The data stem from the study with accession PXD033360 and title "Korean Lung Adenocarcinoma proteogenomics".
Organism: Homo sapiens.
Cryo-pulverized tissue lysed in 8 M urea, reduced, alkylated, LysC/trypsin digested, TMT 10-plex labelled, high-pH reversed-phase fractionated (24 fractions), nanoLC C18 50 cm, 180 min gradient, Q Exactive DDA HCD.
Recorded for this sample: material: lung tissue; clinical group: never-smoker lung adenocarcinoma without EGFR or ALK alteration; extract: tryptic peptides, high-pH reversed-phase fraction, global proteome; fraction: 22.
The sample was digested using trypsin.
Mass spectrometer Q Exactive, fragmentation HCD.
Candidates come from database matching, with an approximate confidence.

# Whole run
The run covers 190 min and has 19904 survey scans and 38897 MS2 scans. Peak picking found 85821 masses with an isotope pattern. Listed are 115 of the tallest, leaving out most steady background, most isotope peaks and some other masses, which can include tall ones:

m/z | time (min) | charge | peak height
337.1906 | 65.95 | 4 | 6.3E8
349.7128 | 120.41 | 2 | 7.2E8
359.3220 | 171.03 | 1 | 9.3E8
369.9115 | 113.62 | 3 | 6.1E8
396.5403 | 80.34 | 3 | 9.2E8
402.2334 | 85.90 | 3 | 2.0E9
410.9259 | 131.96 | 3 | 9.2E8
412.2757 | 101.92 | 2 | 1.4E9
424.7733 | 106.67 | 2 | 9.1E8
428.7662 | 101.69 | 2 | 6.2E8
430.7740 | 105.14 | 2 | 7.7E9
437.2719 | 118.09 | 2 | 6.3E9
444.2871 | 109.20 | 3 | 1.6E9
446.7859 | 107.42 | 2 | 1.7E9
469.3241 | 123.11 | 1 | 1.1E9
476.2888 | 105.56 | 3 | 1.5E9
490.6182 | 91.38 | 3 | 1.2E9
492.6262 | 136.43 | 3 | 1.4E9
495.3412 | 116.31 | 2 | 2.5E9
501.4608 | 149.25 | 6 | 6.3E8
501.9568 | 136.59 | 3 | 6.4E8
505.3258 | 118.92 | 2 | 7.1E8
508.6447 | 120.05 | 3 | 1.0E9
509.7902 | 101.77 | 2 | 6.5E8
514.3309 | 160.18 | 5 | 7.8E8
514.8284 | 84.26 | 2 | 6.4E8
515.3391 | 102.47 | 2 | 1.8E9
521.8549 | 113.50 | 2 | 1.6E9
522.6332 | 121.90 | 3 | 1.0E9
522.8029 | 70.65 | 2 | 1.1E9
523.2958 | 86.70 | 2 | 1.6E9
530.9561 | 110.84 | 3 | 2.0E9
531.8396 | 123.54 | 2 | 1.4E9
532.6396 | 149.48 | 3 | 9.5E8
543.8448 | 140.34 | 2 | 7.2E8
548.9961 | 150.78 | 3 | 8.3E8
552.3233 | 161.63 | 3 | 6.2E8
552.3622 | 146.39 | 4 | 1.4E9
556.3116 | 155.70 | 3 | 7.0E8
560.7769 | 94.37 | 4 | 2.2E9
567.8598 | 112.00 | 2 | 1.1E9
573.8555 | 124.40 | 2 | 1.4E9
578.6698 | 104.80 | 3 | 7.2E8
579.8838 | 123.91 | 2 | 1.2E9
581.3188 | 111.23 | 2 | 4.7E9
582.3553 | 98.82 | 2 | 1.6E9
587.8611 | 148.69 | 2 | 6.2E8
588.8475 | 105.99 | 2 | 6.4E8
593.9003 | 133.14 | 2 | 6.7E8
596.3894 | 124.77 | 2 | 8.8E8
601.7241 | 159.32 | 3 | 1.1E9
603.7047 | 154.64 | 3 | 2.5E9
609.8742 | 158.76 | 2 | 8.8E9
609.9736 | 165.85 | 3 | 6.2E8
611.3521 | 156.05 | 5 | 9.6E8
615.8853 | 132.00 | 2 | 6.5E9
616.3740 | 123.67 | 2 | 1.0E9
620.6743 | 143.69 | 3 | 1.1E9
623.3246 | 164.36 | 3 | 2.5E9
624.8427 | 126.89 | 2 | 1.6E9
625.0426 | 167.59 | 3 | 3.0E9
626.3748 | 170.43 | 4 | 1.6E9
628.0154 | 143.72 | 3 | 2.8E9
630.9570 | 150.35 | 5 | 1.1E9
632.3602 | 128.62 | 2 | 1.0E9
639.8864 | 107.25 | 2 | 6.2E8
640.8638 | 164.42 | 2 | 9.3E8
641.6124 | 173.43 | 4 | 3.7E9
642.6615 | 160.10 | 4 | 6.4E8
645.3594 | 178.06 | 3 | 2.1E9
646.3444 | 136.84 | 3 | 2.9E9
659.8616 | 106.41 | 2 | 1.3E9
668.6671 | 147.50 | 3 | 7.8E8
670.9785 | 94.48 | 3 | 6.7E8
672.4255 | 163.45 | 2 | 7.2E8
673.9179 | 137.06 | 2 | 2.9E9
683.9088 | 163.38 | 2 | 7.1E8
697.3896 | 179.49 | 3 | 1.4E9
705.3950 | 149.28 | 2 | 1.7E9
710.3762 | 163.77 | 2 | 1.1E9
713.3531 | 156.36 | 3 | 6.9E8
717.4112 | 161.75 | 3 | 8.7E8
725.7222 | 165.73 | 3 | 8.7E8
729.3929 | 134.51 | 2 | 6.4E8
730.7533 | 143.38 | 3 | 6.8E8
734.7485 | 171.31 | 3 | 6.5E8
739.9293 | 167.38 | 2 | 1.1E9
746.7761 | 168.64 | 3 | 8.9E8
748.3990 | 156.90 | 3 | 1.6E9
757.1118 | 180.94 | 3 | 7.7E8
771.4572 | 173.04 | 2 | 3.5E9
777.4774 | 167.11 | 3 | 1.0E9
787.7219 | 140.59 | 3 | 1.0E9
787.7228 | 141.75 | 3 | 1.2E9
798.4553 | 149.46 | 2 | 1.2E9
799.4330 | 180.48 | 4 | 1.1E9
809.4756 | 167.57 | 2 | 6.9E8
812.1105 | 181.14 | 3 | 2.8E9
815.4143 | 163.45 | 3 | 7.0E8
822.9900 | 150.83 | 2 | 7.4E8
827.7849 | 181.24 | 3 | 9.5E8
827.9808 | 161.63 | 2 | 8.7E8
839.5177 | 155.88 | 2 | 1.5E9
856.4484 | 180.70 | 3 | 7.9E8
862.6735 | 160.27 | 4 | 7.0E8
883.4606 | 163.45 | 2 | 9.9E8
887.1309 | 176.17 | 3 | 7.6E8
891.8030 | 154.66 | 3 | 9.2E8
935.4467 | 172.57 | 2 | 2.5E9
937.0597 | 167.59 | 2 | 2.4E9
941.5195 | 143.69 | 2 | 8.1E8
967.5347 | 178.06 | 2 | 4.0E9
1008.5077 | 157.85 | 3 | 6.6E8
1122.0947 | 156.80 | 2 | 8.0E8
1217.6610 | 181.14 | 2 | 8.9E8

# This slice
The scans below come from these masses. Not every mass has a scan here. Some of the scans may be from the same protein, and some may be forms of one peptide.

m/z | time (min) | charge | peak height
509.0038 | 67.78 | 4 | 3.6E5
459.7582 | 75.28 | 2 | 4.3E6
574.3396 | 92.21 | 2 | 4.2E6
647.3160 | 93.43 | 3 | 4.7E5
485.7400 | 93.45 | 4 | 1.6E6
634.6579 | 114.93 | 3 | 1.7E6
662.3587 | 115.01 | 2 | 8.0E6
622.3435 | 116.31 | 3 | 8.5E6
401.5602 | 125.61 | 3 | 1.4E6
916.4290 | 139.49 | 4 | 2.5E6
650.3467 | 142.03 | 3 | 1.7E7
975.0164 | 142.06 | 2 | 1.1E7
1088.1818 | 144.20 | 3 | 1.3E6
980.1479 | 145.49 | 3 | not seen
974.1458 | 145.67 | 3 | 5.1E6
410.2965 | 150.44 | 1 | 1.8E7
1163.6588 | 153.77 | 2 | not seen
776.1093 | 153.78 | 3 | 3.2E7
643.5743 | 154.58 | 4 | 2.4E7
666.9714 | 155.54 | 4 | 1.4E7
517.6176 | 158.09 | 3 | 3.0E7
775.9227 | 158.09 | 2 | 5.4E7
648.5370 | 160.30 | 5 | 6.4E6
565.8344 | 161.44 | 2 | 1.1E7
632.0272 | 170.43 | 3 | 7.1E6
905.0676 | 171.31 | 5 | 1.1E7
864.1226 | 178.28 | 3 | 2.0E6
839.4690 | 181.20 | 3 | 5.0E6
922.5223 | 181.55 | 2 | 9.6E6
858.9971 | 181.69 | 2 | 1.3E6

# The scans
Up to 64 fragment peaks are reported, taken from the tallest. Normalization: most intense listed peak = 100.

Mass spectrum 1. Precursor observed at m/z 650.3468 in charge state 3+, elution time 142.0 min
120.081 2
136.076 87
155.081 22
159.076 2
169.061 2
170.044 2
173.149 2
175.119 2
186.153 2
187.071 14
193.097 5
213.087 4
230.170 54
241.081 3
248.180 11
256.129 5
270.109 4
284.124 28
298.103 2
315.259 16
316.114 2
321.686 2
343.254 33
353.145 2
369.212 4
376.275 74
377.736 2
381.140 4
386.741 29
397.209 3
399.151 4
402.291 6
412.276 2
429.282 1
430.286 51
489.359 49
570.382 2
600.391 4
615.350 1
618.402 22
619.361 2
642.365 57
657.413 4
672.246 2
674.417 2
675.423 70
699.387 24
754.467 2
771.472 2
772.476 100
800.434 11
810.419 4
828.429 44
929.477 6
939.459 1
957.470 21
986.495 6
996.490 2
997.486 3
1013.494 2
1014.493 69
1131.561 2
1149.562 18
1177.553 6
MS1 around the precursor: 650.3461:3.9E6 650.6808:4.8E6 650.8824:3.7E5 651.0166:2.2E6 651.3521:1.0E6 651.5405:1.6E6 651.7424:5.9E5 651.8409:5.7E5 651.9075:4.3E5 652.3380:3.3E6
Peak annotations:
- y1, 376.275
- y2, 489.359
- y3, 618.402
- y4, 675.423
- y5, 772.476
- y5(2+), 386.741
- b1, 343.254
- b2, 430.286
- b4, 642.365
- b5, 699.387
- b6, 828.429
- b7, 957.470
- b8, 1014.493
- b9, 1177.553
- y3-H2O, 600.391
- y4-H2O, 657.413
- y5-H2O, 754.467
- y5-H2O(2+), 377.736
- b2-H2O, 412.276
- b6-H2O, 810.419
- b7-H2O, 939.459
- b8-H2O, 996.490
- a1, 315.259
- a2, 402.291
- a6, 800.434
- a7, 929.477
- a8, 986.495
- a9, 1149.562
- internal PG, 155.081
- internal GE-CO, 159.076
- internal GE-H2O, 169.061
- internal GE, 187.071
- internal PD, 213.087
- internal PDG, 270.109
- internal PGE, 284.124
- internal GEE-H2O, 298.103
- internal GEE, 316.114
- internal PGEL, 397.209
- internal PDGE, 399.151
- immonium Y, 136.076
- tag ion, 230.170
Interpretation: [TMT6plex]-ISPDGEEGYPGELK[TMT6plex] - almost certain
From: Galactose mutarotase (GALM, Q96C23)

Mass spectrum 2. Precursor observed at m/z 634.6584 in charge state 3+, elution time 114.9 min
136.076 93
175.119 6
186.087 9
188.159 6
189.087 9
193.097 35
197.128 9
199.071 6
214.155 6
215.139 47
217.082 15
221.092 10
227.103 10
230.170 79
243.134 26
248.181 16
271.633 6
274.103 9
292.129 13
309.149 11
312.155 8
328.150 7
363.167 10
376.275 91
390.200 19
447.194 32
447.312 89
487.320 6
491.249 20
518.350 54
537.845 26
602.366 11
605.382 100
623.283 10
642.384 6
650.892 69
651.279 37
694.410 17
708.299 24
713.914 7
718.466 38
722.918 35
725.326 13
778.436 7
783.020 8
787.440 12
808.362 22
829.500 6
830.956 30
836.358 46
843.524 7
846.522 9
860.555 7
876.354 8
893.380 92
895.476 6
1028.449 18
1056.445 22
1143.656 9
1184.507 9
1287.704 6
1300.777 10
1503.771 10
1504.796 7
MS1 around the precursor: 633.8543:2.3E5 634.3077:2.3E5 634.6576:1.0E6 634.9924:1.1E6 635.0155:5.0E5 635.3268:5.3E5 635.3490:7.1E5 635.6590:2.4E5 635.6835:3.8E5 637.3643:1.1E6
Peak annotations:
- y1, 376.275
- y2, 447.312
- y3, 518.350
- y4, 605.382
- y5, 718.466
- y6, 846.522
- b1, 390.200
- b2, 491.249
- b3, 651.279
- b4, 708.299
- b5, 836.358
- b6, 893.380
- b7, 1056.445
- b8, 1184.507
- y6-NH3, 829.500
- b6-NH3, 876.354
- a3, 623.283
- a5, 808.362
- a7, 1028.449
- internal GQ, 186.087
- internal GY-CO, 193.097
- internal GY, 221.092
- internal YQ, 292.129
- immonium Y, 136.076
- tag ion, 230.170
Interpretation: [TMT6plex]-C[Carbamidomethyl]TC[Carbamidomethyl]GQGYQLSAAK[TMT6plex] - almost certain
From: Latent-transforming growth factor beta-binding protein 1 (LTBP1, Q14766)

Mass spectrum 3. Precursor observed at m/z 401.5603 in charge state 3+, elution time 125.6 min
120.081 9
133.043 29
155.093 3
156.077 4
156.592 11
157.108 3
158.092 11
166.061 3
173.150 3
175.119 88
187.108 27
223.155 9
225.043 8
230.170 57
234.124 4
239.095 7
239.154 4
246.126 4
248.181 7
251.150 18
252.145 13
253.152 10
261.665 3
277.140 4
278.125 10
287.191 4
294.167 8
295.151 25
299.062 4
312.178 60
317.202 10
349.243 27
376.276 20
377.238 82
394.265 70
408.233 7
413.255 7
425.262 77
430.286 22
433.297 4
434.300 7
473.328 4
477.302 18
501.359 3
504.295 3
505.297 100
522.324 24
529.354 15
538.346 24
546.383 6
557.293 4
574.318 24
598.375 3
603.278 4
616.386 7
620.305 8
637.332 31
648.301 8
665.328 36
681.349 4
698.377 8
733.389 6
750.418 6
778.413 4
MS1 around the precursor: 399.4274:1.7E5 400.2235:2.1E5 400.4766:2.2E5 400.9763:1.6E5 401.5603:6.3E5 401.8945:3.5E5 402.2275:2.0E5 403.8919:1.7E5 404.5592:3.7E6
Peak annotations:
- y1, 175.119
- y2, 312.178
- y2(2+), 156.592
- y3, 425.262
- y4, 538.346
- y5, 698.377
- b1, 377.238
- b2, 505.297
- b3, 665.328
- b4, 778.413
- y1-H2O, 157.108
- y1-NH3, 158.092
- y2-H2O, 294.167
- y2-NH3, 295.151
- y3-NH3, 408.233
- y5-NH3, 681.349
- b3-NH3, 648.301
- a1, 349.243
- a2, 477.302
- a3, 637.332
- a4, 750.418
- internal LH-CO, 223.155
- internal LH, 251.150
- immonium F, 120.081
- immonium C(cam), 133.043
- tag ion, 230.170
Interpretation: [TMT6plex]-FQC[Carbamidomethyl]LLHR - almost certain
From: X-ray repair cross-complementing protein 5 (XRCC5, P13010)

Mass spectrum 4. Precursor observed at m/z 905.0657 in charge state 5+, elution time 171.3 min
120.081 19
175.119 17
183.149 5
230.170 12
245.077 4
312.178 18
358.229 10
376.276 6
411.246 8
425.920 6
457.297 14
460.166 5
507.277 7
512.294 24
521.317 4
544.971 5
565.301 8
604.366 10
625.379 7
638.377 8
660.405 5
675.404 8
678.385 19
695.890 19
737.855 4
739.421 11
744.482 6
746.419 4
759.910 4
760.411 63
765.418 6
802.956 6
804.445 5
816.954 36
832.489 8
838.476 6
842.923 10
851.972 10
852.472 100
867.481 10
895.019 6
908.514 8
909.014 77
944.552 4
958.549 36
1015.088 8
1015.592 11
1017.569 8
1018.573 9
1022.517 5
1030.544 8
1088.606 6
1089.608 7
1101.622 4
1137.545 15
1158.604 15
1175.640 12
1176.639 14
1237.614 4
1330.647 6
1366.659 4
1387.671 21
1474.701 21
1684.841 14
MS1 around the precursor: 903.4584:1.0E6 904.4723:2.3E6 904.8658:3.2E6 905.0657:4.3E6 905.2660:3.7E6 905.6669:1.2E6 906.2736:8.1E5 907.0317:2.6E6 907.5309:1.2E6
Peak annotations:
- y1, 175.119
- y2, 312.178
- y3, 411.246
- y4, 512.294
- y5, 625.379
- y6, 739.421
- y7, 867.481
- y8, 1030.544
- y9, 1158.604
- y11, 1330.647
- y12, 1387.671
- y13, 1474.701
- y13(2+), 737.855
- y15, 1684.841
- y15(2+), 842.923
- b1, 358.229
- b2, 457.297
- b3, 604.366
- b4, 675.404
- b5, 804.445
- b7(2+), 638.377
- b8(2+), 695.890
- b9(2+), 760.411
- b10(2+), 816.954
- b11(2+), 852.472
- b12(2+), 909.014
- b13(2+), 958.549
- b14(2+), 1015.088
- internal DE, 245.077
- immonium F, 120.081
- tag ion, 230.170
- b14(2+) isotope, 1015.592
Interpretation: [TMT6plex]-QVFAENK[TMT6plex]DEIALVLFGTDGTDN[Deamidated]PLSGGDQYQNITVHR - about even or [TMT6plex]-QVFAENK[TMT6plex]DEIALVLFGTDGTDNPLSGGDQYQNITVHR with an M+1 precursor - less likely
A deamidated peptide is hard to tell from a heavier isotope of the unmodified one.
From: X-ray repair cross-complementing protein 5 (XRCC5, P13010)

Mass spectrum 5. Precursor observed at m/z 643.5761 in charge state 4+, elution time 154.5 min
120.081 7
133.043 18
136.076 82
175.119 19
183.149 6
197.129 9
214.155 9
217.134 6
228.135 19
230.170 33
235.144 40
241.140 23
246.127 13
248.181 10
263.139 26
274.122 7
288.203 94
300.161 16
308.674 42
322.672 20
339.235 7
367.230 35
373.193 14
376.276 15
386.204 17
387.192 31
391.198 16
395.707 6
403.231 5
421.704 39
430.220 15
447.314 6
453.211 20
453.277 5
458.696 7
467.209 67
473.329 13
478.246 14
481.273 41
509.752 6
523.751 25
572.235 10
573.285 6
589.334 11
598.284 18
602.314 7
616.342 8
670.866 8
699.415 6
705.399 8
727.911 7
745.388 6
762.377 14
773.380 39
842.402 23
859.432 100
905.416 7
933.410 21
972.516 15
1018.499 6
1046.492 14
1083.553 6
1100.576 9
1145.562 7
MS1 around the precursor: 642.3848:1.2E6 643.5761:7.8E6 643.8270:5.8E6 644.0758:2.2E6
Peak annotations:
- y1, 175.119
- y2, 288.203
- y3, 403.231
- b1, 367.230
- b2, 481.273
- b2(2+), 241.140
- b3(2+), 322.672
- b4, 773.380
- b4(2+), 387.192
- b5, 933.410
- b5(2+), 467.209
- b6, 1046.492
- b6(2+), 523.751
- b7, 1145.562
- b7(2+), 573.285
- y3-NH3, 386.204
- y6-CH4SO, 762.377
- y7-CH4SO, 859.432
- y7-H2O, 905.416
- y7-H2O(2+), 453.211
- y8-CH4SO, 972.516
- y8-H2O, 1018.499
- y8-H2O(2+), 509.752
- y9-CH4SO, 1100.576
- b5-NH3(2+), 458.696
- a1, 339.235
- a2, 453.277
- a3, 616.342
- a4, 745.388
- internal VQ, 228.135
- internal VY-CO, 235.144
- internal C[Carbamidomethyl]L-CO, 246.127
- internal VY, 263.139
- internal C[Carbamidomethyl]L, 274.122
- internal C[Carbamidomethyl]LV, 373.193
- internal YVQ, 391.198
- immonium F, 120.081
- immonium C(cam), 133.043
- immonium Y, 136.076
- tag ion, 230.170
Interpretation: [TMT6plex]-HNYEC[Carbamidomethyl]LVYVQLPFM[Oxidation]EDLR - more likely than not or [TMT6plex]-HNYEC[Carbamidomethyl]LVYVQLP[Oxidation]FMEDLR - less likely
These differ only in where the modification sits.
From: X-ray repair cross-complementing protein 5 (XRCC5, P13010)

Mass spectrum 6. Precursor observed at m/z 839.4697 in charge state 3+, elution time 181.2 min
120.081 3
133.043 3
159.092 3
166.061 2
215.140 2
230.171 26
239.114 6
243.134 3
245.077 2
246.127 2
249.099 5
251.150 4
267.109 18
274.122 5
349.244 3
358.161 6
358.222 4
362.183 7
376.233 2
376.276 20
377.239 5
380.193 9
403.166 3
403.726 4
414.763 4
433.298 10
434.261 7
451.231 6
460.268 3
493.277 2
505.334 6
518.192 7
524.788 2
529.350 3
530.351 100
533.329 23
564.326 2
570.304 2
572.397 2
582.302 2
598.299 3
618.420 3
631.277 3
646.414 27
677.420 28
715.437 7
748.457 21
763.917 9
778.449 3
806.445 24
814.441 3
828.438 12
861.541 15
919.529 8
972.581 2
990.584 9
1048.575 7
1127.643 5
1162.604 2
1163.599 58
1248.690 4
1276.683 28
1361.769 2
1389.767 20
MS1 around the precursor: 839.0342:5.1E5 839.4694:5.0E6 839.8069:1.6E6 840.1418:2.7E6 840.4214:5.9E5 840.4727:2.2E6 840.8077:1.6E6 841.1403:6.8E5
Peak annotations:
- y1, 376.276
- y2, 433.298
- y3, 530.351
- y4, 677.420
- y5, 748.457
- y6, 861.541
- y7, 990.584
- y8, 1127.643
- y8(2+), 564.326
- b1, 377.239
- b2, 434.261
- b3, 533.329
- b4, 646.414
- b5, 806.445
- b6, 919.529
- b7, 1048.575
- b8, 1163.599
- b9, 1276.683
- b10, 1389.767
- b11(2+), 763.917
- b12(2+), 828.438
- y7-H2O, 972.581
- a1, 349.244
- a3, 505.334
- a4, 618.420
- a5, 778.449
- a9, 1248.690
- a10, 1361.769
- internal LE-CO, 215.140
- internal HE-CO, 239.114
- internal LE, 243.134
- internal ED, 245.077
- internal IC[Carbamidomethyl]-CO, 246.127
- internal HE-H2O, 249.099
- internal IH, 251.150
- internal HE, 267.109
- internal IC[Carbamidomethyl], 274.122
- internal LED, 358.161
- internal IHE-H2O, 362.183
- internal IHE, 380.193
- internal C[Carbamidomethyl]LE, 403.166
- internal HEIA, 451.231
- internal LIHE, 493.277
- internal C[Carbamidomethyl]LED, 518.192
- immonium F, 120.081
- immonium C(cam), 133.043
- tag ion, 230.171
Interpretation: [TMT6plex]-FGVIC[Carbamidomethyl]LEDLIHEIAFPGK[TMT6plex] - almost certain
From: Ribosomal protein uL30-like (RPL7L1, Q6DKI1)

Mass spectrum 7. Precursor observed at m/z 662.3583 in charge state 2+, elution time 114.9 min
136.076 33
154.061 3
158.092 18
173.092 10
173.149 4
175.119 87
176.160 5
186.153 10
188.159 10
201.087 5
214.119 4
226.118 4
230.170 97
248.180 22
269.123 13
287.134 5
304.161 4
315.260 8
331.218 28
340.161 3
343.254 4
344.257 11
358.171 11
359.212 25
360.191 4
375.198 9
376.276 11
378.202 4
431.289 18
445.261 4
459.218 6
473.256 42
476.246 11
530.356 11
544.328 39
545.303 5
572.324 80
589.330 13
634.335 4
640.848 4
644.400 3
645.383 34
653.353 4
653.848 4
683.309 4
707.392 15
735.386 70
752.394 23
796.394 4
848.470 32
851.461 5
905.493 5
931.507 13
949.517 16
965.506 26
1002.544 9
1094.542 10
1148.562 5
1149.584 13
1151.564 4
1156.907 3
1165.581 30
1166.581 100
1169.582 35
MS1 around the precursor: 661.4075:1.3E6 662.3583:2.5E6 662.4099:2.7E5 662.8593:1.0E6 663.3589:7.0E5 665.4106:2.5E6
Peak annotations:
- y1, 175.119
- y2, 304.161
- y3, 375.198
- y4, 476.246
- y5, 589.330
- y6, 752.394
- y7, 851.461
- y8, 965.506
- b1, 359.212
- b2, 473.256
- b3, 572.324
- b4, 735.386
- b5, 848.470
- b6, 949.517
- y1-NH3, 158.092
- y2-NH3, 287.134
- y3-NH3, 358.171
- y4-NH3, 459.218
- b6-H2O, 931.507
- b7-H2O, 1002.544
- a1, 331.218
- a2, 445.261
- a3, 544.328
- a4, 707.392
- parent-H2O(2+), 653.353
- parent-NH3(2+), 653.848
- internal TA, 173.092
- internal AE, 201.087
- internal NV, 214.119
- internal YLT-H2O, 360.191
- internal YLT, 378.202
- immonium Y, 136.076
- tag ion, 230.170
Interpretation: [TMT6plex]-ENVYLTAER - almost certain
From: Retinol dehydrogenase 10 (RDH10, Q8IZV5)

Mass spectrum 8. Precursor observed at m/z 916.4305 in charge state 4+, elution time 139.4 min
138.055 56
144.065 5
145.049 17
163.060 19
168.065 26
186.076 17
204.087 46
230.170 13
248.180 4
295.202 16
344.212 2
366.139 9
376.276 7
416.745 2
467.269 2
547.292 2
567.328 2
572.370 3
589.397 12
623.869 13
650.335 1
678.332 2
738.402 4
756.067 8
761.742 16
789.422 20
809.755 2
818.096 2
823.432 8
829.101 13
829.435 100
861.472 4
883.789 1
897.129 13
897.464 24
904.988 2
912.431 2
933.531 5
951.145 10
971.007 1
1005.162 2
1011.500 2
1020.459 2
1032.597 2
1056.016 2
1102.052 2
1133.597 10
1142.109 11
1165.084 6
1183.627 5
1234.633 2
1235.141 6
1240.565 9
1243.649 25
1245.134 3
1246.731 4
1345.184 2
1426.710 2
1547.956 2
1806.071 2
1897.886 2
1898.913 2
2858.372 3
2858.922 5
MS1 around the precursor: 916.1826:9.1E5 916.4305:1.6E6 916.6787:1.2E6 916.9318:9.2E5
Peak annotations:
- y1, 376.276
- y3, 589.397
- y3(2+), 295.202
- y5(2+), 416.745
- y6, 933.531
- y6(2+), 467.269
- y7, 1032.597
- y8(2+), 567.328
- y9, 1246.731
- y9(2+), 623.869
- y11(2+), 738.402
- y13(2+), 861.472
- y14(2+), 904.988
- b1, 344.212
- y3-NH3, 572.370
- b7-NH3, 1020.459
- oxonium HexNAc fragment, 138.055
- oxonium HexNAc fragment, 144.065
- oxonium HexNAc-2H2O, 168.065
- oxonium HexNAc-H2O, 186.076
- oxonium HexNAc, 204.087
- oxonium HexHexNAc, 366.139
- Y0(3+), 761.742
- Y1(3+), 829.435
- Y2(3+), 897.129
- Y3(3+), 951.145
- Y4(3+), 1005.162
- Y0(2+), 1142.109
- Y1(2+), 1243.649
- Y2(2+), 1345.184
- tag ion, 230.170
- Y2(3+) isotope, 897.464
Interpretation: [TMT6plex]-N[Glycan:HexNAc2Hex6]MSFVNDLTVTQDGRK[TMT6plex] with an M+1 precursor - highly likely
From: Adipocyte plasma membrane-associated protein (APMAP, Q9HDC9)

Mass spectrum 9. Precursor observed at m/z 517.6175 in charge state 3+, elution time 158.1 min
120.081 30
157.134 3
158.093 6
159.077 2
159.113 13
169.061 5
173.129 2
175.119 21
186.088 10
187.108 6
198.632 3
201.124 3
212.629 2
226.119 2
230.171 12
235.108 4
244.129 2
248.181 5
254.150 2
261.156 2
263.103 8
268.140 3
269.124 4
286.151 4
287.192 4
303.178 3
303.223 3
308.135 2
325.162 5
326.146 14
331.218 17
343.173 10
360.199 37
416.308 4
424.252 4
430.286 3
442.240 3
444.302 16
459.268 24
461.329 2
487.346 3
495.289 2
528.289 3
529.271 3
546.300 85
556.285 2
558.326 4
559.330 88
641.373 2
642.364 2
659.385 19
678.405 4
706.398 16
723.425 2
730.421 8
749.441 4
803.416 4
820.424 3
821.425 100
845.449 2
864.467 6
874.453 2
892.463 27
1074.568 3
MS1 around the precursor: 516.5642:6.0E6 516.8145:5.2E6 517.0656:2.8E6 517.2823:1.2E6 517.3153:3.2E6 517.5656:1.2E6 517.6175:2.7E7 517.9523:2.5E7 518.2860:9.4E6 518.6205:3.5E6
Peak annotations:
- y1, 175.119
- y2, 303.178
- y3, 360.199
- y4, 459.268
- y5, 546.300
- y6, 659.385
- y7, 730.421
- y8, 845.449
- b1, 331.218
- b2, 444.302
- b3, 559.330
- b4, 706.398
- b5, 821.425
- b6, 892.463
- y1-NH3, 158.093
- y2-NH3, 286.151
- y3-NH3, 343.173
- y4-NH3, 442.240
- y5-H2O, 528.289
- y5-NH3, 529.271
- y6-H2O, 641.373
- y6-NH3, 642.364
- b5-H2O, 803.416
- b6-H2O, 874.453
- b8-H2O, 1074.568
- a1, 303.223
- a2, 416.308
- a4, 678.405
- a6, 864.467
- internal SV-CO, 159.113
- internal LS-CO, 173.129
- internal GQ, 186.088
- internal SV, 187.108
- internal LS, 201.124
- internal SVG-H2O, 226.119
- internal DF-CO, 235.108
- internal SVG, 244.129
- internal DF, 263.103
- immonium F, 120.081
- tag ion, 230.171
Interpretation: [TMT6plex]-TLDFDALSVGQR - almost certain
From: Isoform LCRMP-4 of Dihydropyrimidinase-related protein 3 (DPYSL3, Q14195-2)

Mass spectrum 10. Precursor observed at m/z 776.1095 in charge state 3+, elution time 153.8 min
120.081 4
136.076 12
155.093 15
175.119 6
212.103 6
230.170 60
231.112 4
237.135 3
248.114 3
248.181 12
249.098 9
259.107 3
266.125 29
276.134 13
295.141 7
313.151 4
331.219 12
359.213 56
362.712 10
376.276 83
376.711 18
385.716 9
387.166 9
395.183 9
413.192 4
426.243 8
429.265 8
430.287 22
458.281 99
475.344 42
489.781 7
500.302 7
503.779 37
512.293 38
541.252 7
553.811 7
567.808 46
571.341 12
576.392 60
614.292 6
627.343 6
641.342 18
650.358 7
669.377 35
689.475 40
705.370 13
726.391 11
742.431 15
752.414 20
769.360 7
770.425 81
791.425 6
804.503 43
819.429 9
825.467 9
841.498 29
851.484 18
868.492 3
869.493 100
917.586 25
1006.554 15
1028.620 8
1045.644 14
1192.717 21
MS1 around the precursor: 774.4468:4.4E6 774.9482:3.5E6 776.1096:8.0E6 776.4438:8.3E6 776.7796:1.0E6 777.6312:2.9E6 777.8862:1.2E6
Peak annotations:
- y1, 376.276
- y2, 475.344
- y3, 576.392
- y4, 689.475
- y5, 804.503
- y6, 917.586
- y7, 1045.644
- y8, 1192.717
- b1, 359.213
- b2, 458.281
- b4, 669.377
- b5, 770.425
- b6, 869.493
- b7, 1006.554
- b7(2+), 503.779
- b8(2+), 567.808
- b9(2+), 641.342
- b10(2+), 705.370
- b12(2+), 819.429
- y7-NH3, 1028.620
- b5-H2O, 752.414
- b6-H2O, 851.484
- a1, 331.219
- a2, 430.287
- a5, 742.431
- a6, 841.498
- internal PN, 212.103
- internal VH, 237.135
- internal HQ, 266.125
- internal QF, 276.134
- internal PNT-H2O, 295.141
- internal PNT, 313.151
- internal HQF, 413.192
- internal HQFQ, 541.252
- immonium F, 120.081
- tag ion, 230.170
Interpretation: [TMT6plex]-EVPNTVHQFQLDITVK[TMT6plex] - almost certain
From: NADH dehydrogenase [ubiquinone] 1 alpha subcomplex subunit 6 (NDUFA6, P56556)

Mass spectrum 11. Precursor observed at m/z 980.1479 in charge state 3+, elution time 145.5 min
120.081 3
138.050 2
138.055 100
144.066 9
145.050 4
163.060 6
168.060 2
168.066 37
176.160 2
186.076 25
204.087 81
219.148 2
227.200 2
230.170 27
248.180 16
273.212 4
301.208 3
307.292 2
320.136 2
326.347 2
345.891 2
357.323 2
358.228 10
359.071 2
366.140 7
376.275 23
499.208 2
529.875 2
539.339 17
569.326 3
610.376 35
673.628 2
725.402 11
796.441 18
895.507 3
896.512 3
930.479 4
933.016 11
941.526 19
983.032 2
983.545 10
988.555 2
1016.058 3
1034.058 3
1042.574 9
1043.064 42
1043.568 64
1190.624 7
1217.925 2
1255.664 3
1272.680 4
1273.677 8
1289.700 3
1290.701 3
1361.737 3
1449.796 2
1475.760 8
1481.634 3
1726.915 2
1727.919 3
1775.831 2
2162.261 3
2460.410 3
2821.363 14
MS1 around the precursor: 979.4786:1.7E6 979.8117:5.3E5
Peak annotations:
- y1, 376.275
- y2, 539.339
- y3, 610.376
- y4, 725.402
- y5, 796.441
- y6, 895.507
- y7, 1042.574
- b1, 301.208
- b2, 358.228
- b4, 569.326
- b11, 1272.680
- a1, 273.212
- oxonium HexNAc fragment, 138.055
- oxonium HexNAc fragment, 144.066
- oxonium HexNAc-2H2O, 168.066
- oxonium HexNAc-H2O, 186.076
- oxonium HexNAc, 204.087
- oxonium HexHexNAc, 366.140
- Y0(2+), 941.526
- Y1(2+), 1043.064
- immonium F, 120.081
- tag ion, 230.170
- y6 isotope, 896.512
- Y1(2+) isotope, 1043.568
- b11 isotope, 1273.677
Interpretation: [TMT6plex]-AGPN[Glycan:HexNAc2Hex4]GTLFVADAYK[TMT6plex] with an M+2 precursor - highly likely
From: Adipocyte plasma membrane-associated protein (APMAP, Q9HDC9)

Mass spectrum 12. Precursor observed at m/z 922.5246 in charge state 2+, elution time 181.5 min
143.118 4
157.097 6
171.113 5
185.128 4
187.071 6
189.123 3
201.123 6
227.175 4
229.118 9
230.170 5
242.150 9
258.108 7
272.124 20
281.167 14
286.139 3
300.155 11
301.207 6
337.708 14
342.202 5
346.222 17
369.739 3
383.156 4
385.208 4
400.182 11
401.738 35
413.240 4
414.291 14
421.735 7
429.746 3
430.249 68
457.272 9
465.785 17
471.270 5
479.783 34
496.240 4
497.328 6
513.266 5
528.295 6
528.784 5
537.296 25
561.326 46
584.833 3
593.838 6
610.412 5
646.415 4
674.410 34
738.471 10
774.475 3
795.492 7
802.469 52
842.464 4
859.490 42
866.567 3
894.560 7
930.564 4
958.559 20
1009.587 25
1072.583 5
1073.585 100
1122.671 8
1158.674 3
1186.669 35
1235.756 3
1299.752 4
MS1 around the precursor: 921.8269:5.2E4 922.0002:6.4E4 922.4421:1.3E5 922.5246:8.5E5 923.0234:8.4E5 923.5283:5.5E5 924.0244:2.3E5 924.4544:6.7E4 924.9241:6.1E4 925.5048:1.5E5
Peak annotations:
- y2, 189.123
- b1, 301.207
- b2, 414.291
- b3, 561.326
- b4, 674.410
- b5, 802.469
- b6, 859.490
- b7, 958.559
- b8, 1073.585
- b9, 1186.669
- b10, 1299.752
- y2-H2O, 171.113
- b3-CH4SO, 497.328
- b4-CH4SO, 610.412
- b5-CH4SO, 738.471
- b6-CH4SO, 795.492
- b6-NH3, 842.464
- b7-CH4SO, 894.560
- b8-CH4SO, 1009.587
- b9-CH4SO, 1122.671
- b10-CH4SO, 1235.756
- a4, 646.415
- a5, 774.475
- a7, 930.564
- a9, 1158.674
- internal GV, 157.097
- internal LA, 185.128
- internal AD, 187.071
- internal DL-CO, 201.123
- internal LL, 227.175
- internal DL, 229.118
- internal LQ, 242.150
- internal ADA, 258.108
- internal GVD, 272.124
- internal DAV, 286.139
- internal LAD, 300.155
- internal DLL, 342.202
- internal GVDL, 385.208
- internal QGVD, 400.182
- internal DLLA, 413.240
- tag ion, 230.170
Interpretation: [TMT6plex]-ALM[Oxidation]LQGVDLLADAVAV - almost certain
From: 60 kDa heat shock protein, mitochondrial (HSPD1, P10809)

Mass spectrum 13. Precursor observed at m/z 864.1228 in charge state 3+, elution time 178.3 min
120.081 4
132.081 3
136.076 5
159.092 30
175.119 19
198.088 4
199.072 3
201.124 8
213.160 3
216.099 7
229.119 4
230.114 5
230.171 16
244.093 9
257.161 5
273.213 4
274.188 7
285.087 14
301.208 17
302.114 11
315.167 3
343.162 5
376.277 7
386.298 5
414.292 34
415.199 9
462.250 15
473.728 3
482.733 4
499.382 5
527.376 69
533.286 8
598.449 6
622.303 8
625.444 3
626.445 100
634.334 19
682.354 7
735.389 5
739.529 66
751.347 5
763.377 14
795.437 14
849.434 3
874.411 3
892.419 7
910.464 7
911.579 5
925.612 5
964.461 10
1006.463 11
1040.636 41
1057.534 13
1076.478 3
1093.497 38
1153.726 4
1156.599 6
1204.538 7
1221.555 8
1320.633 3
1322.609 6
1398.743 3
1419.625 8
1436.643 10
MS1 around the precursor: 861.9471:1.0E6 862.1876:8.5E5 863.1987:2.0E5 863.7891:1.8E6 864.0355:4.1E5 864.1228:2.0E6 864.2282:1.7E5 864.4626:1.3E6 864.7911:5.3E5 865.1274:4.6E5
Peak annotations:
- y1, 175.119
- y2, 274.188
- y4, 462.250
- y5, 533.286
- y6, 634.334
- y7, 763.377
- y8, 892.419
- y9, 1006.463
- y10, 1093.497
- y11, 1221.555
- y12, 1322.609
- y13, 1436.643
- b1, 301.208
- b2, 414.292
- b3, 527.376
- b4, 626.445
- b5, 739.529
- b6, 925.612
- b7, 1040.636
- b8, 1153.726
- y2-NH3, 257.161
- y8-H2O, 874.411
- y10-NH3, 1076.478
- y11-NH3, 1204.538
- y13-NH3, 1419.625
- a1, 273.213
- a2, 386.298
- a3, 499.382
- a4, 598.449
- internal NT-H2O, 198.088
- internal DI-CO, 201.124
- internal LV, 213.160
- internal NT, 216.099
- internal DI, 229.119
- internal TQ, 230.114
- internal NE, 244.093
- internal WD, 302.114
- internal DIN, 343.162
- internal LWD, 415.199
- immonium W, 159.092
- tag ion, 230.171
Interpretation: [TMT6plex]-ALLVLWDINTQSNEETAGMVR with an M+1 precursor - almost certain
From: Retinol dehydrogenase 10 (RDH10, Q8IZV5)

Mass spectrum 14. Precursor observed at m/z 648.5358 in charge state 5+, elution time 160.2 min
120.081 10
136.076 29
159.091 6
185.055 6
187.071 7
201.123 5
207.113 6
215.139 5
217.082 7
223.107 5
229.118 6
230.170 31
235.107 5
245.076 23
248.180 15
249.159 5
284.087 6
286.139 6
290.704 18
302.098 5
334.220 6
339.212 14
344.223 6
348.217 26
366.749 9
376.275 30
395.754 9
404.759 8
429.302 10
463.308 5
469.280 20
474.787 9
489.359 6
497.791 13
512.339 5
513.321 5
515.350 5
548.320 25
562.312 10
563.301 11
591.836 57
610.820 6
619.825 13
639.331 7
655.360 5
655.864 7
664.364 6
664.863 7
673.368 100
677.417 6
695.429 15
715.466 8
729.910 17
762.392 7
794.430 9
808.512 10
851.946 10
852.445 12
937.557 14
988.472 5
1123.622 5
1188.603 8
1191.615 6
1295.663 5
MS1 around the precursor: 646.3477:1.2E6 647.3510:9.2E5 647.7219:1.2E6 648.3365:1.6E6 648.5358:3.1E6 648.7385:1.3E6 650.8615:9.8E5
Peak annotations:
- y1, 376.275
- y4(2+), 366.749
- y6(2+), 474.787
- y7(2+), 548.320
- y8(2+), 591.836
- y9(2+), 673.368
- y10(2+), 729.910
- y11(2+), 794.430
- y12(2+), 851.946
- y2-NH3, 515.350
- y4-NH3, 715.466
- y9-H2O(2+), 664.364
- internal EG, 187.071
- internal IS, 201.123
- internal SF-CO, 207.113
- internal SE, 217.082
- internal LD, 229.118
- internal SF, 235.107
- internal ED, 245.076
- internal GED-H2O, 284.087
- internal DGL, 286.139
- internal GED, 302.098
- immonium F, 120.081
- immonium Y, 136.076
- tag ion, 230.170
- y9-H2O(2+) isotope, 664.863
- y12(2+) isotope, 852.445
Interpretation: [TMT6plex]-M[Oxidation]VM[Oxidation]ISLEGEDGLDEIYSFSESLRK[TMT6plex] - highly likely
From: X-ray repair cross-complementing protein 5 (XRCC5, P13010)

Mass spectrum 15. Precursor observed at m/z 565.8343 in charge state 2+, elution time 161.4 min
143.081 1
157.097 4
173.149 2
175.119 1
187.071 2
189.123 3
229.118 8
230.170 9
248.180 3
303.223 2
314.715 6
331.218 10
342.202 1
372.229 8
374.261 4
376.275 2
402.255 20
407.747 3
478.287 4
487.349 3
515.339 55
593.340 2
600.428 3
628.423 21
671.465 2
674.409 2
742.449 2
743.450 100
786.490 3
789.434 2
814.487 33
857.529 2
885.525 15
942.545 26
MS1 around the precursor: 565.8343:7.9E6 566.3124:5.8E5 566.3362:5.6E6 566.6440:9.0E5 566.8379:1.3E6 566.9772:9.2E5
Peak annotations:
- y2, 189.123
- b1, 331.218
- b2, 402.255
- b3, 515.339
- b4, 628.423
- b5, 743.450
- b6, 814.487
- b7, 885.525
- b8, 942.545
- a1, 303.223
- a2, 374.261
- a3, 487.349
- a4, 600.428
- a6, 786.490
- a7, 857.529
- internal AA, 143.081
- internal GV, 157.097
- internal DA, 187.071
- internal LD, 229.118
- internal LLD, 342.202
- tag ion, 230.170
Interpretation: [TMT6plex]-TALLDAAGVA - almost certain
From: 60 kDa heat shock protein, mitochondrial (HSPD1, P10809)

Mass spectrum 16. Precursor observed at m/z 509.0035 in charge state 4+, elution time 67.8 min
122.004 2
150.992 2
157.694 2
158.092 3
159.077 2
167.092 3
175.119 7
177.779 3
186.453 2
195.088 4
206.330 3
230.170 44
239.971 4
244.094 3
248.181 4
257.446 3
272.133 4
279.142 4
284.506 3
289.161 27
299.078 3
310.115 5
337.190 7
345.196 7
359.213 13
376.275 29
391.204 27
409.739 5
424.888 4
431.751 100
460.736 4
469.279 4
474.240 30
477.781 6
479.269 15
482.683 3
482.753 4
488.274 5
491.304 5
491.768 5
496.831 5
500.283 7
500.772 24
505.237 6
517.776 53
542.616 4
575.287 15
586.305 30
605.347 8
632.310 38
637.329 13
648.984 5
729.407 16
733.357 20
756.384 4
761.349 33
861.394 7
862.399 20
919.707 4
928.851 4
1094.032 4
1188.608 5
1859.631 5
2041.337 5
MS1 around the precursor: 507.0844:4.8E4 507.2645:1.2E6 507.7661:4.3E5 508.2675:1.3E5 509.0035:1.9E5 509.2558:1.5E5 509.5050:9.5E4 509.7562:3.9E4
Peak annotations:
- y1, 376.275
- y2, 491.304
- y3, 605.347
- y5(2+), 431.751
- y7(2+), 517.776
- y8(2+), 586.305
- y8(3+), 391.204
- y9(3+), 424.888
- b1, 359.213
- b2, 474.240
- b3, 575.287
- b4, 632.310
- b5, 761.349
- b6, 862.399
- a5, 733.357
- internal TG, 159.077
- internal HG-CO, 167.092
- internal HG, 195.088
- internal HGD, 310.115
- tag ion, 230.170
Interpretation: [TMT6plex]-EDTGETHGDTRNDK[TMT6plex] - almost certain
From: Serum response factor-binding protein 1 (SRFBP1, Q8NEF9)

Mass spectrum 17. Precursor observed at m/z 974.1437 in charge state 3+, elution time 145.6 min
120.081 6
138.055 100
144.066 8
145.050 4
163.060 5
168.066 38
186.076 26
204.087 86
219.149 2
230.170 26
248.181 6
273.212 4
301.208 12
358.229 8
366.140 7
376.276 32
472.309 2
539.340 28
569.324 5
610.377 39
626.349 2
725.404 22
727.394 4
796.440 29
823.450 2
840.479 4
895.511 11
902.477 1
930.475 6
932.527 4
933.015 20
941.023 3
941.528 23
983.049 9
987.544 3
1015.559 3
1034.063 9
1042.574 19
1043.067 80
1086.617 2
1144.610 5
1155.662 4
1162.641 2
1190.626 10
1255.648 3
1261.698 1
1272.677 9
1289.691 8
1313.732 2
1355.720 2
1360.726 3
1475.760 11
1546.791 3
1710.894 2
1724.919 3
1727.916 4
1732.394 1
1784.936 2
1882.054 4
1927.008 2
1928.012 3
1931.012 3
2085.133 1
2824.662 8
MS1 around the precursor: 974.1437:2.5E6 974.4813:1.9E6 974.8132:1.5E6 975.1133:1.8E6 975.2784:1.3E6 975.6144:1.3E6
Peak annotations:
- y1, 376.276
- y2, 539.340
- y3, 610.377
- y4, 725.404
- y5, 796.440
- y6, 895.511
- y7, 1042.574
- y8, 1155.662
- y10, 1313.732
- b1, 301.208
- b2, 358.229
- b4, 569.324
- b5, 626.349
- b6, 727.394
- b7, 840.479
- b8, 987.544
- b9, 1086.617
- b11, 1272.677
- b7-NH3, 823.450
- b11-NH3, 1255.648
- a1, 273.212
- oxonium HexNAc fragment, 138.055
- oxonium HexNAc fragment, 144.066
- oxonium HexNAc-2H2O, 168.066
- oxonium HexNAc-H2O, 186.076
- oxonium HexNAc, 204.087
- oxonium HexHexNAc, 366.140
- Y0(2+), 941.528
- Y1(2+), 1043.067
- Y2(2+), 1144.610
- Y0, 1882.054
- Y1, 2085.133
- immonium F, 120.081
- tag ion, 230.170
Interpretation: [TMT6plex]-AGPNGTLFVADAYK[TMT6plex], glycosylated (about 1038 Da of glycan, composition uncertain) - highly likely
From: Adipocyte plasma membrane-associated protein (APMAP, Q9HDC9)

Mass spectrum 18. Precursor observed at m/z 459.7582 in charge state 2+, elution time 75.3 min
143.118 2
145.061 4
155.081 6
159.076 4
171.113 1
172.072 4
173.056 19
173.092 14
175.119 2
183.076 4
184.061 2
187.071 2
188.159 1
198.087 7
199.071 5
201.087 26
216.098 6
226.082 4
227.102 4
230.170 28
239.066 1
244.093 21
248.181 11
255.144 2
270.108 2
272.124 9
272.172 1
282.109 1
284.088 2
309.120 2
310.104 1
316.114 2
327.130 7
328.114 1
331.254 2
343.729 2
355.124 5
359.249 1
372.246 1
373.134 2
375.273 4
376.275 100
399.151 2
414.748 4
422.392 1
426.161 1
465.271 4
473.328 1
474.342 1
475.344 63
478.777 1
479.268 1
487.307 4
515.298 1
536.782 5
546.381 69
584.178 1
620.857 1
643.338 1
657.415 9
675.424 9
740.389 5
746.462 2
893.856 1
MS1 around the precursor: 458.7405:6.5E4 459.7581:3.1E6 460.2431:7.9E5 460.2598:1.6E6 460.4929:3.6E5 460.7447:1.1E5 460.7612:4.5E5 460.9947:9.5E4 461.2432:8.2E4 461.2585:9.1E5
Peak annotations:
- y1, 376.275
- y2, 475.344
- y3, 546.381
- y4, 675.424
- y5, 746.462
- b2, 173.056
- b3, 244.093
- b4, 373.134
- y1-NH3, 359.249
- y4-H2O, 657.415
- b3-H2O, 226.082
- b4-H2O, 355.124
- b5-H2O, 426.161
- a2, 145.061
- a3, 216.098
- internal AV-CO, 143.118
- internal DA-CO, 159.076
- internal AV, 171.113
- internal AE-CO, 173.092
- internal AE-H2O, 183.076
- internal DA, 187.071
- internal AE, 201.087
- internal AEA, 272.124
- internal DAE, 316.114
- tag ion, 230.170
Interpretation: GDAEAVK[TMT6plex] - almost certain
From: Legumain (LGMN, Q99538)

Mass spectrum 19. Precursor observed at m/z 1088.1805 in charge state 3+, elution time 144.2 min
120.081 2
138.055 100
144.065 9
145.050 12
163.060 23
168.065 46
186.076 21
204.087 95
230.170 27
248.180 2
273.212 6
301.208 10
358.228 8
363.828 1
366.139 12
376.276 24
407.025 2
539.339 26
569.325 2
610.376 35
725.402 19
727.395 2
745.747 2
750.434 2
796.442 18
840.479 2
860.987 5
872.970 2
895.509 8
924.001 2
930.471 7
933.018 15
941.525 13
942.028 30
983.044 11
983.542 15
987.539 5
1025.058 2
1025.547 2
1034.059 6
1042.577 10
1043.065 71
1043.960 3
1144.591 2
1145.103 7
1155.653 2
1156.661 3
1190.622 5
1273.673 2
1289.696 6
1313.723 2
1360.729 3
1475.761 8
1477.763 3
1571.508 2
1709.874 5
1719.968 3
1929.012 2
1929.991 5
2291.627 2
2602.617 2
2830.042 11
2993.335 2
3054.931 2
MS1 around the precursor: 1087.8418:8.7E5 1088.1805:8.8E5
Peak annotations:
- y1, 376.276
- y2, 539.339
- y3, 610.376
- y4, 725.402
- y5, 796.442
- y6, 895.509
- y7, 1042.577
- y8, 1155.653
- y10, 1313.723
- b1, 301.208
- b2, 358.228
- b4, 569.325
- b6, 727.395
- b7, 840.479
- b8, 987.539
- y7-NH3, 1025.547
- a1, 273.212
- oxonium HexNAc fragment, 138.055
- oxonium HexNAc fragment, 144.065
- oxonium HexNAc-2H2O, 168.065
- oxonium HexNAc-H2O, 186.076
- oxonium HexNAc, 204.087
- oxonium HexHexNAc, 366.139
- Y0(2+), 941.525
- Y1(2+), 1043.065
- immonium F, 120.081
- tag ion, 230.170
- Y0(2+) isotope, 942.028
- y8 isotope, 1156.661
Interpretation: [TMT6plex]-AGPN[Glycan:HexNAc2Hex6]GTLFVADAYK[TMT6plex] with an M+2 precursor - highly likely
From: Adipocyte plasma membrane-associated protein (APMAP, Q9HDC9)

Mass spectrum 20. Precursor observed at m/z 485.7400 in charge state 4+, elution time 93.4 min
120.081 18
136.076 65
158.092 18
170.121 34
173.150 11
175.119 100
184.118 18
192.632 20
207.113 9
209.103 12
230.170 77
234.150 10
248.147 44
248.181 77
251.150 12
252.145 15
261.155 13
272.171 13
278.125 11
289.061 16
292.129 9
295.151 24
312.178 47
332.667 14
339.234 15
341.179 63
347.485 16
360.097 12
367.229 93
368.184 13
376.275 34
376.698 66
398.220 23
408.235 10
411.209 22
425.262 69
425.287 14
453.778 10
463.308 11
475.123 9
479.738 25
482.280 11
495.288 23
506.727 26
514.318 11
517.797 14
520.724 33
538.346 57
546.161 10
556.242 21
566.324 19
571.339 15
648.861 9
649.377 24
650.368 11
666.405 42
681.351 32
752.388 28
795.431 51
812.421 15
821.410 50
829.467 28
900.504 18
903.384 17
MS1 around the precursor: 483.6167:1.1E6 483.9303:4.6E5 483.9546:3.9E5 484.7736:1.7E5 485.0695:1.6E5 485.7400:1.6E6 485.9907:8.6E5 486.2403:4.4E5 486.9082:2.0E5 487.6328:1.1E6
Peak annotations:
- y1, 175.119
- y2, 312.178
- y3, 425.262
- y4, 538.346
- y5, 666.405
- y6, 829.467
- y7, 900.504
- b1, 367.229
- b1(2+), 184.118
- b2, 495.288
- b2(2+), 248.147
- b3, 566.324
- b4, 681.351
- b4(2+), 341.179
- b5, 752.388
- b5(2+), 376.698
- b6, 903.384
- b7(2+), 520.724
- b7(3+), 347.485
- b8(2+), 556.242
- y1-NH3, 158.092
- y2-NH3, 295.151
- y3-NH3, 408.235
- y5-NH3, 649.377
- b4-NH3(2+), 332.667
- b5-NH3(2+), 368.184
- a1, 339.234
- internal HA, 209.103
- internal IH, 251.150
- internal C[Trioxidation]H, 289.061
- internal YQ, 292.129
- internal AC[Trioxidation]H, 360.097
- internal DAC[Trioxidation]H, 475.123
- immonium Y, 136.076
- tag ion, 230.170
Interpretation: [TMT6plex]-HQADAC[Trioxidation]HAYQIIHR - highly likely
From: Legumain (LGMN, Q99538)

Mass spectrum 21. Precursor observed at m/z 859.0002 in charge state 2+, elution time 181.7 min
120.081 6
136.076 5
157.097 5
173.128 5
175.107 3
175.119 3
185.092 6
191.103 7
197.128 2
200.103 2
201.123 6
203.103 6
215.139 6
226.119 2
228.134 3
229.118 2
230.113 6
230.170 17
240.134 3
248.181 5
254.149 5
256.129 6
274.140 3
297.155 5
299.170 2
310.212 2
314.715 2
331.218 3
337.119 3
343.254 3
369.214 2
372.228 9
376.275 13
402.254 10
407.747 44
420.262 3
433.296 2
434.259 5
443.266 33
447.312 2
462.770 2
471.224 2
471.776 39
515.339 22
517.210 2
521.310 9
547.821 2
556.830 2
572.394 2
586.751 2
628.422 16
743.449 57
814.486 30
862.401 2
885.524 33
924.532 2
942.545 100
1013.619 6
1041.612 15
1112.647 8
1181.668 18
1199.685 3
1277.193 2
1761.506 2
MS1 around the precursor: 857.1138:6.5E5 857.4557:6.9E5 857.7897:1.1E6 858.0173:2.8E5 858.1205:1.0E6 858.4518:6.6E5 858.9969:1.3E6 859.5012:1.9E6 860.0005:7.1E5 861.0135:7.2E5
Relative to scan 15, this peptide measures about 586.33 Da heavier. Recurring here: scan 15's b1, b2, b3, b4, b5, b6, b7 and b8.
Peak annotations:
- y2, 191.103
- b1, 331.218
- b2, 402.254
- b3, 515.339
- b4, 628.422
- b5, 743.449
- b6, 814.486
- b7, 885.524
- b8, 942.545
- b9, 1041.612
- b10, 1112.647
- b11, 1199.685
- y3-H2O, 274.140
- b8-H2O, 924.532
- b11-H2O, 1181.668
- a9, 1013.619
- internal GV, 157.097
- internal SL-CO, 173.128
- internal TT-CO, 175.107
- internal TT-H2O, 185.092
- internal LT-H2O, 197.128
- internal AAG, 200.103
- internal SL, 201.123
- internal TT, 203.103
- internal LT, 215.139
- internal AGV, 228.134
- internal LD, 229.118
- internal AAGV, 299.170
- tag ion, 230.170
Interpretation: [TMT6plex]-TALLDAAGVASLLTTA - almost certain
From: 60 kDa heat shock protein, mitochondrial (HSPD1, P10809)

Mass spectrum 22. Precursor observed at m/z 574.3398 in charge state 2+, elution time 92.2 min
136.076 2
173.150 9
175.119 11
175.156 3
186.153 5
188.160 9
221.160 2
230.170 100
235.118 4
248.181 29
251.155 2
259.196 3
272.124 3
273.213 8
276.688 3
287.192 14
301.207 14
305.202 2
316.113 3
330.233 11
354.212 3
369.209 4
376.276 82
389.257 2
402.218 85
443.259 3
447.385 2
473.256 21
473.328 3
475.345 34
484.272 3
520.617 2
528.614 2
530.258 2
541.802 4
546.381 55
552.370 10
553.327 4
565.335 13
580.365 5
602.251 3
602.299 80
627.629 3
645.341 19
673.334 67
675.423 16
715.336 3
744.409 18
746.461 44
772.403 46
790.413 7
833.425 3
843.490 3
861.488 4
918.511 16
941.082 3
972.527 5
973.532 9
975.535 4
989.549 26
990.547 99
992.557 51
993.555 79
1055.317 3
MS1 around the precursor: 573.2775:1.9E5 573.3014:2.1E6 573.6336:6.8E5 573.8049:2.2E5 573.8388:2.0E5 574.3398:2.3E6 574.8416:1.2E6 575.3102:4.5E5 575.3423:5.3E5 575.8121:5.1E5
Compared with scan 18, the neutral mass is about 229.16 Da heavier. The peaks in common include that scan's y1, y2, y3, y4 and y5. Moved by the same mass: that scan's b2 to 402.218, b3 to 473.256, b4 to 602.299.
Peak annotations:
- y1, 376.276
- y2, 475.345
- y3, 546.381
- y4, 675.423
- y5, 746.461
- y6, 861.488
- b1, 287.192
- b2, 402.218
- b3, 473.256
- b4, 602.299
- b5, 673.334
- b6, 772.403
- a1, 259.196
- a5, 645.341
- a6, 744.409
- parent-H2O(2+), 565.335
- internal AEA, 272.124
- internal DAE, 316.113
- tag ion, 230.170
Interpretation: [TMT6plex]-GDAEAVK[TMT6plex] - almost certain
From: Legumain (LGMN, Q99538)

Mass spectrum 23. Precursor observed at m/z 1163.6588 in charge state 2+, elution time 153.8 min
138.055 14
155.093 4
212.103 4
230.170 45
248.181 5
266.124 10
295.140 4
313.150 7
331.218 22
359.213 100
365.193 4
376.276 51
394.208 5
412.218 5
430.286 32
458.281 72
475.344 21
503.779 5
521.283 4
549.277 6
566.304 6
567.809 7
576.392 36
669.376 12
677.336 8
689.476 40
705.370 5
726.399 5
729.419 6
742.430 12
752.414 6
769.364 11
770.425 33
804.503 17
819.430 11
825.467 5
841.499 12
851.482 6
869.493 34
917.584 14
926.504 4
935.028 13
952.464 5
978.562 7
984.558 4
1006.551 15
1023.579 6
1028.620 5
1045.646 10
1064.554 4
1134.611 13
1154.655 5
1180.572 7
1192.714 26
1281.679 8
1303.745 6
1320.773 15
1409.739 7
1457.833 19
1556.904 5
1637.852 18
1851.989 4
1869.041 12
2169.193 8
Same neutral mass as scan 10, at another charge and at about the same time. Shared peaks include that scan's y1, y2, y3, y4, y5, y6, y7 and y8.
Peak annotations:
- y1, 376.276
- y2, 475.344
- y3, 576.392
- y4, 689.476
- y5, 804.503
- y6, 917.584
- y7, 1045.646
- y8, 1192.714
- y9, 1320.773
- y10, 1457.833
- y10(2+), 729.419
- y11, 1556.904
- y14, 1869.041
- y14(2+), 935.028
- y15(2+), 984.558
- b1, 359.213
- b2, 458.281
- b4, 669.376
- b5, 770.425
- b6, 869.493
- b7, 1006.551
- b8, 1134.611
- b8(2+), 567.809
- b9, 1281.679
- b10, 1409.739
- b10(2+), 705.370
- b12, 1637.852
- b12(2+), 819.430
- b14, 1851.989
- y7-NH3, 1028.620
- y9-NH3, 1303.745
- b5-H2O, 752.414
- b6-H2O, 851.482
- a1, 331.218
- a2, 430.286
- a5, 742.430
- a6, 841.499
- a7, 978.562
- parent-H2O(2+), 1154.655
- internal PN, 212.103
- internal HQ, 266.124
- internal PNT-H2O, 295.140
- internal PNT, 313.150
- internal VHQ, 365.193
- internal VPNT, 412.218
- internal PNTVH, 549.277
- internal PNTVHQ, 677.336
- tag ion, 230.170
Interpretation: [TMT6plex]-EVPNTVHQFQLDITVK[TMT6plex] - almost certain
From: NADH dehydrogenase [ubiquinone] 1 alpha subcomplex subunit 6 (NDUFA6, P56556)

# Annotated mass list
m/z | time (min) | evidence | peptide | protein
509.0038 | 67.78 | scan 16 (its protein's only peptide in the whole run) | [TMT6plex]-EDTGETHGDTRNDK[TMT6plex] | SRFBP1 (rests on one peptide)
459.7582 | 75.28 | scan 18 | GDAEAVK[TMT6plex] | LGMN
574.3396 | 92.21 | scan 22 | [TMT6plex]-GDAEAVK[TMT6plex] | LGMN
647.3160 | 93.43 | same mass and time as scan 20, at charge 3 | [TMT6plex]-HQADAC[Trioxidation]HAYQIIHR | LGMN
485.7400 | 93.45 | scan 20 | [TMT6plex]-HQADAC[Trioxidation]HAYQIIHR | LGMN
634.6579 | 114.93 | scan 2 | [TMT6plex]-C[Carbamidomethyl]TC[Carbamidomethyl]GQGYQLSAAK[TMT6plex] | LTBP1
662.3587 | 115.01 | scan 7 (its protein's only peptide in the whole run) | [TMT6plex]-ENVYLTAER | RDH10 (rests on one peptide)
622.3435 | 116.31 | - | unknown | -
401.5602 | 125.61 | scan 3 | [TMT6plex]-FQC[Carbamidomethyl]LLHR | XRCC5
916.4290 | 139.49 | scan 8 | [TMT6plex]-N[Glycan:HexNAc2Hex6]MSFVNDLTVTQDGRK[TMT6plex] with an M+1 precursor | APMAP
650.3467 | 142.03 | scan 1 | [TMT6plex]-ISPDGEEGYPGELK[TMT6plex] | GALM
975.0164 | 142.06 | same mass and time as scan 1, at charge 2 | [TMT6plex]-ISPDGEEGYPGELK[TMT6plex] | GALM
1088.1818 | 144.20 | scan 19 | [TMT6plex]-AGPN[Glycan:HexNAc2Hex6]GTLFVADAYK[TMT6plex] with an M+2 precursor | APMAP
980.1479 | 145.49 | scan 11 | [TMT6plex]-AGPN[Glycan:HexNAc2Hex4]GTLFVADAYK[TMT6plex] with an M+2 precursor | APMAP
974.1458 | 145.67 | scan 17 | [TMT6plex]-AGPNGTLFVADAYK[TMT6plex], glycosylated (about 1038 Da of glycan, composition uncertain) | APMAP
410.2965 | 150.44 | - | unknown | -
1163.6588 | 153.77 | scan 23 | [TMT6plex]-EVPNTVHQFQLDITVK[TMT6plex] | NDUFA6
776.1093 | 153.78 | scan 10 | [TMT6plex]-EVPNTVHQFQLDITVK[TMT6plex] | NDUFA6
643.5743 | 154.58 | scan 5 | [TMT6plex]-HNYEC[Carbamidomethyl]LVYVQLPFM[Oxidation]EDLR (site uncertain) | XRCC5
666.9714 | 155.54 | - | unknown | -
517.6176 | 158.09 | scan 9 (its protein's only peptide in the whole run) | [TMT6plex]-TLDFDALSVGQR | DPYSL3 (rests on one peptide)
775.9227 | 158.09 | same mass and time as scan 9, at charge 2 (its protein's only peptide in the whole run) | [TMT6plex]-TLDFDALSVGQR | DPYSL3 (rests on one peptide)
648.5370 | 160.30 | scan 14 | [TMT6plex]-M[Oxidation]VM[Oxidation]ISLEGEDGLDEIYSFSESLRK[TMT6plex] | XRCC5
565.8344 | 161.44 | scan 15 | [TMT6plex]-TALLDAAGVA | HSPD1
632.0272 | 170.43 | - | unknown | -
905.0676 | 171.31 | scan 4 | [TMT6plex]-QVFAENK[TMT6plex]DEIALVLFGTDGTDN[Deamidated]PLSGGDQYQNITVHR (uncertain) | XRCC5
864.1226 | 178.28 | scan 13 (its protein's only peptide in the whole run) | [TMT6plex]-ALLVLWDINTQSNEETAGMVR with an M+1 precursor | RDH10 (rests on one peptide)
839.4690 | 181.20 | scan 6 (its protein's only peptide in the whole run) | [TMT6plex]-FGVIC[Carbamidomethyl]LEDLIHEIAFPGK[TMT6plex] | RPL7L1 (rests on one peptide)
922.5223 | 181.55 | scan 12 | [TMT6plex]-ALM[Oxidation]LQGVDLLADAVAV | HSPD1
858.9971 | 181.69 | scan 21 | [TMT6plex]-TALLDAAGVASLLTTA | HSPD1

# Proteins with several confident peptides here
- Scans 3, 4, 5 and 14: 4 peptides of X-ray repair cross-complementing protein 5 (XRCC5, P13010). These scans cover residues 45-81, 210-233, 414-431 and 491-497 of its 732 residues.
- Scans 7 and 13: 2 peptides of Retinol dehydrogenase 10 (RDH10, Q8IZV5). These scans cover residues 61-81 and 123-131 of its 341 residues.
- Scans 8, 11, 17 and 19: 2 peptides of Adipocyte plasma membrane-associated protein (APMAP, Q9HDC9). These scans cover residues 157-170 and 196-211 of its 416 residues.
- Scans 12, 15 and 21: 3 peptides of 60 kDa heat shock protein, mitochondrial (HSPD1, P10809). These scans cover residues 38-53 and 527-542 of its 573 residues.
- Scans 18, 20 and 22: 2 peptides of Legumain (LGMN, Q99538). These scans cover residues 45-58 and 119-125 of its 433 residues.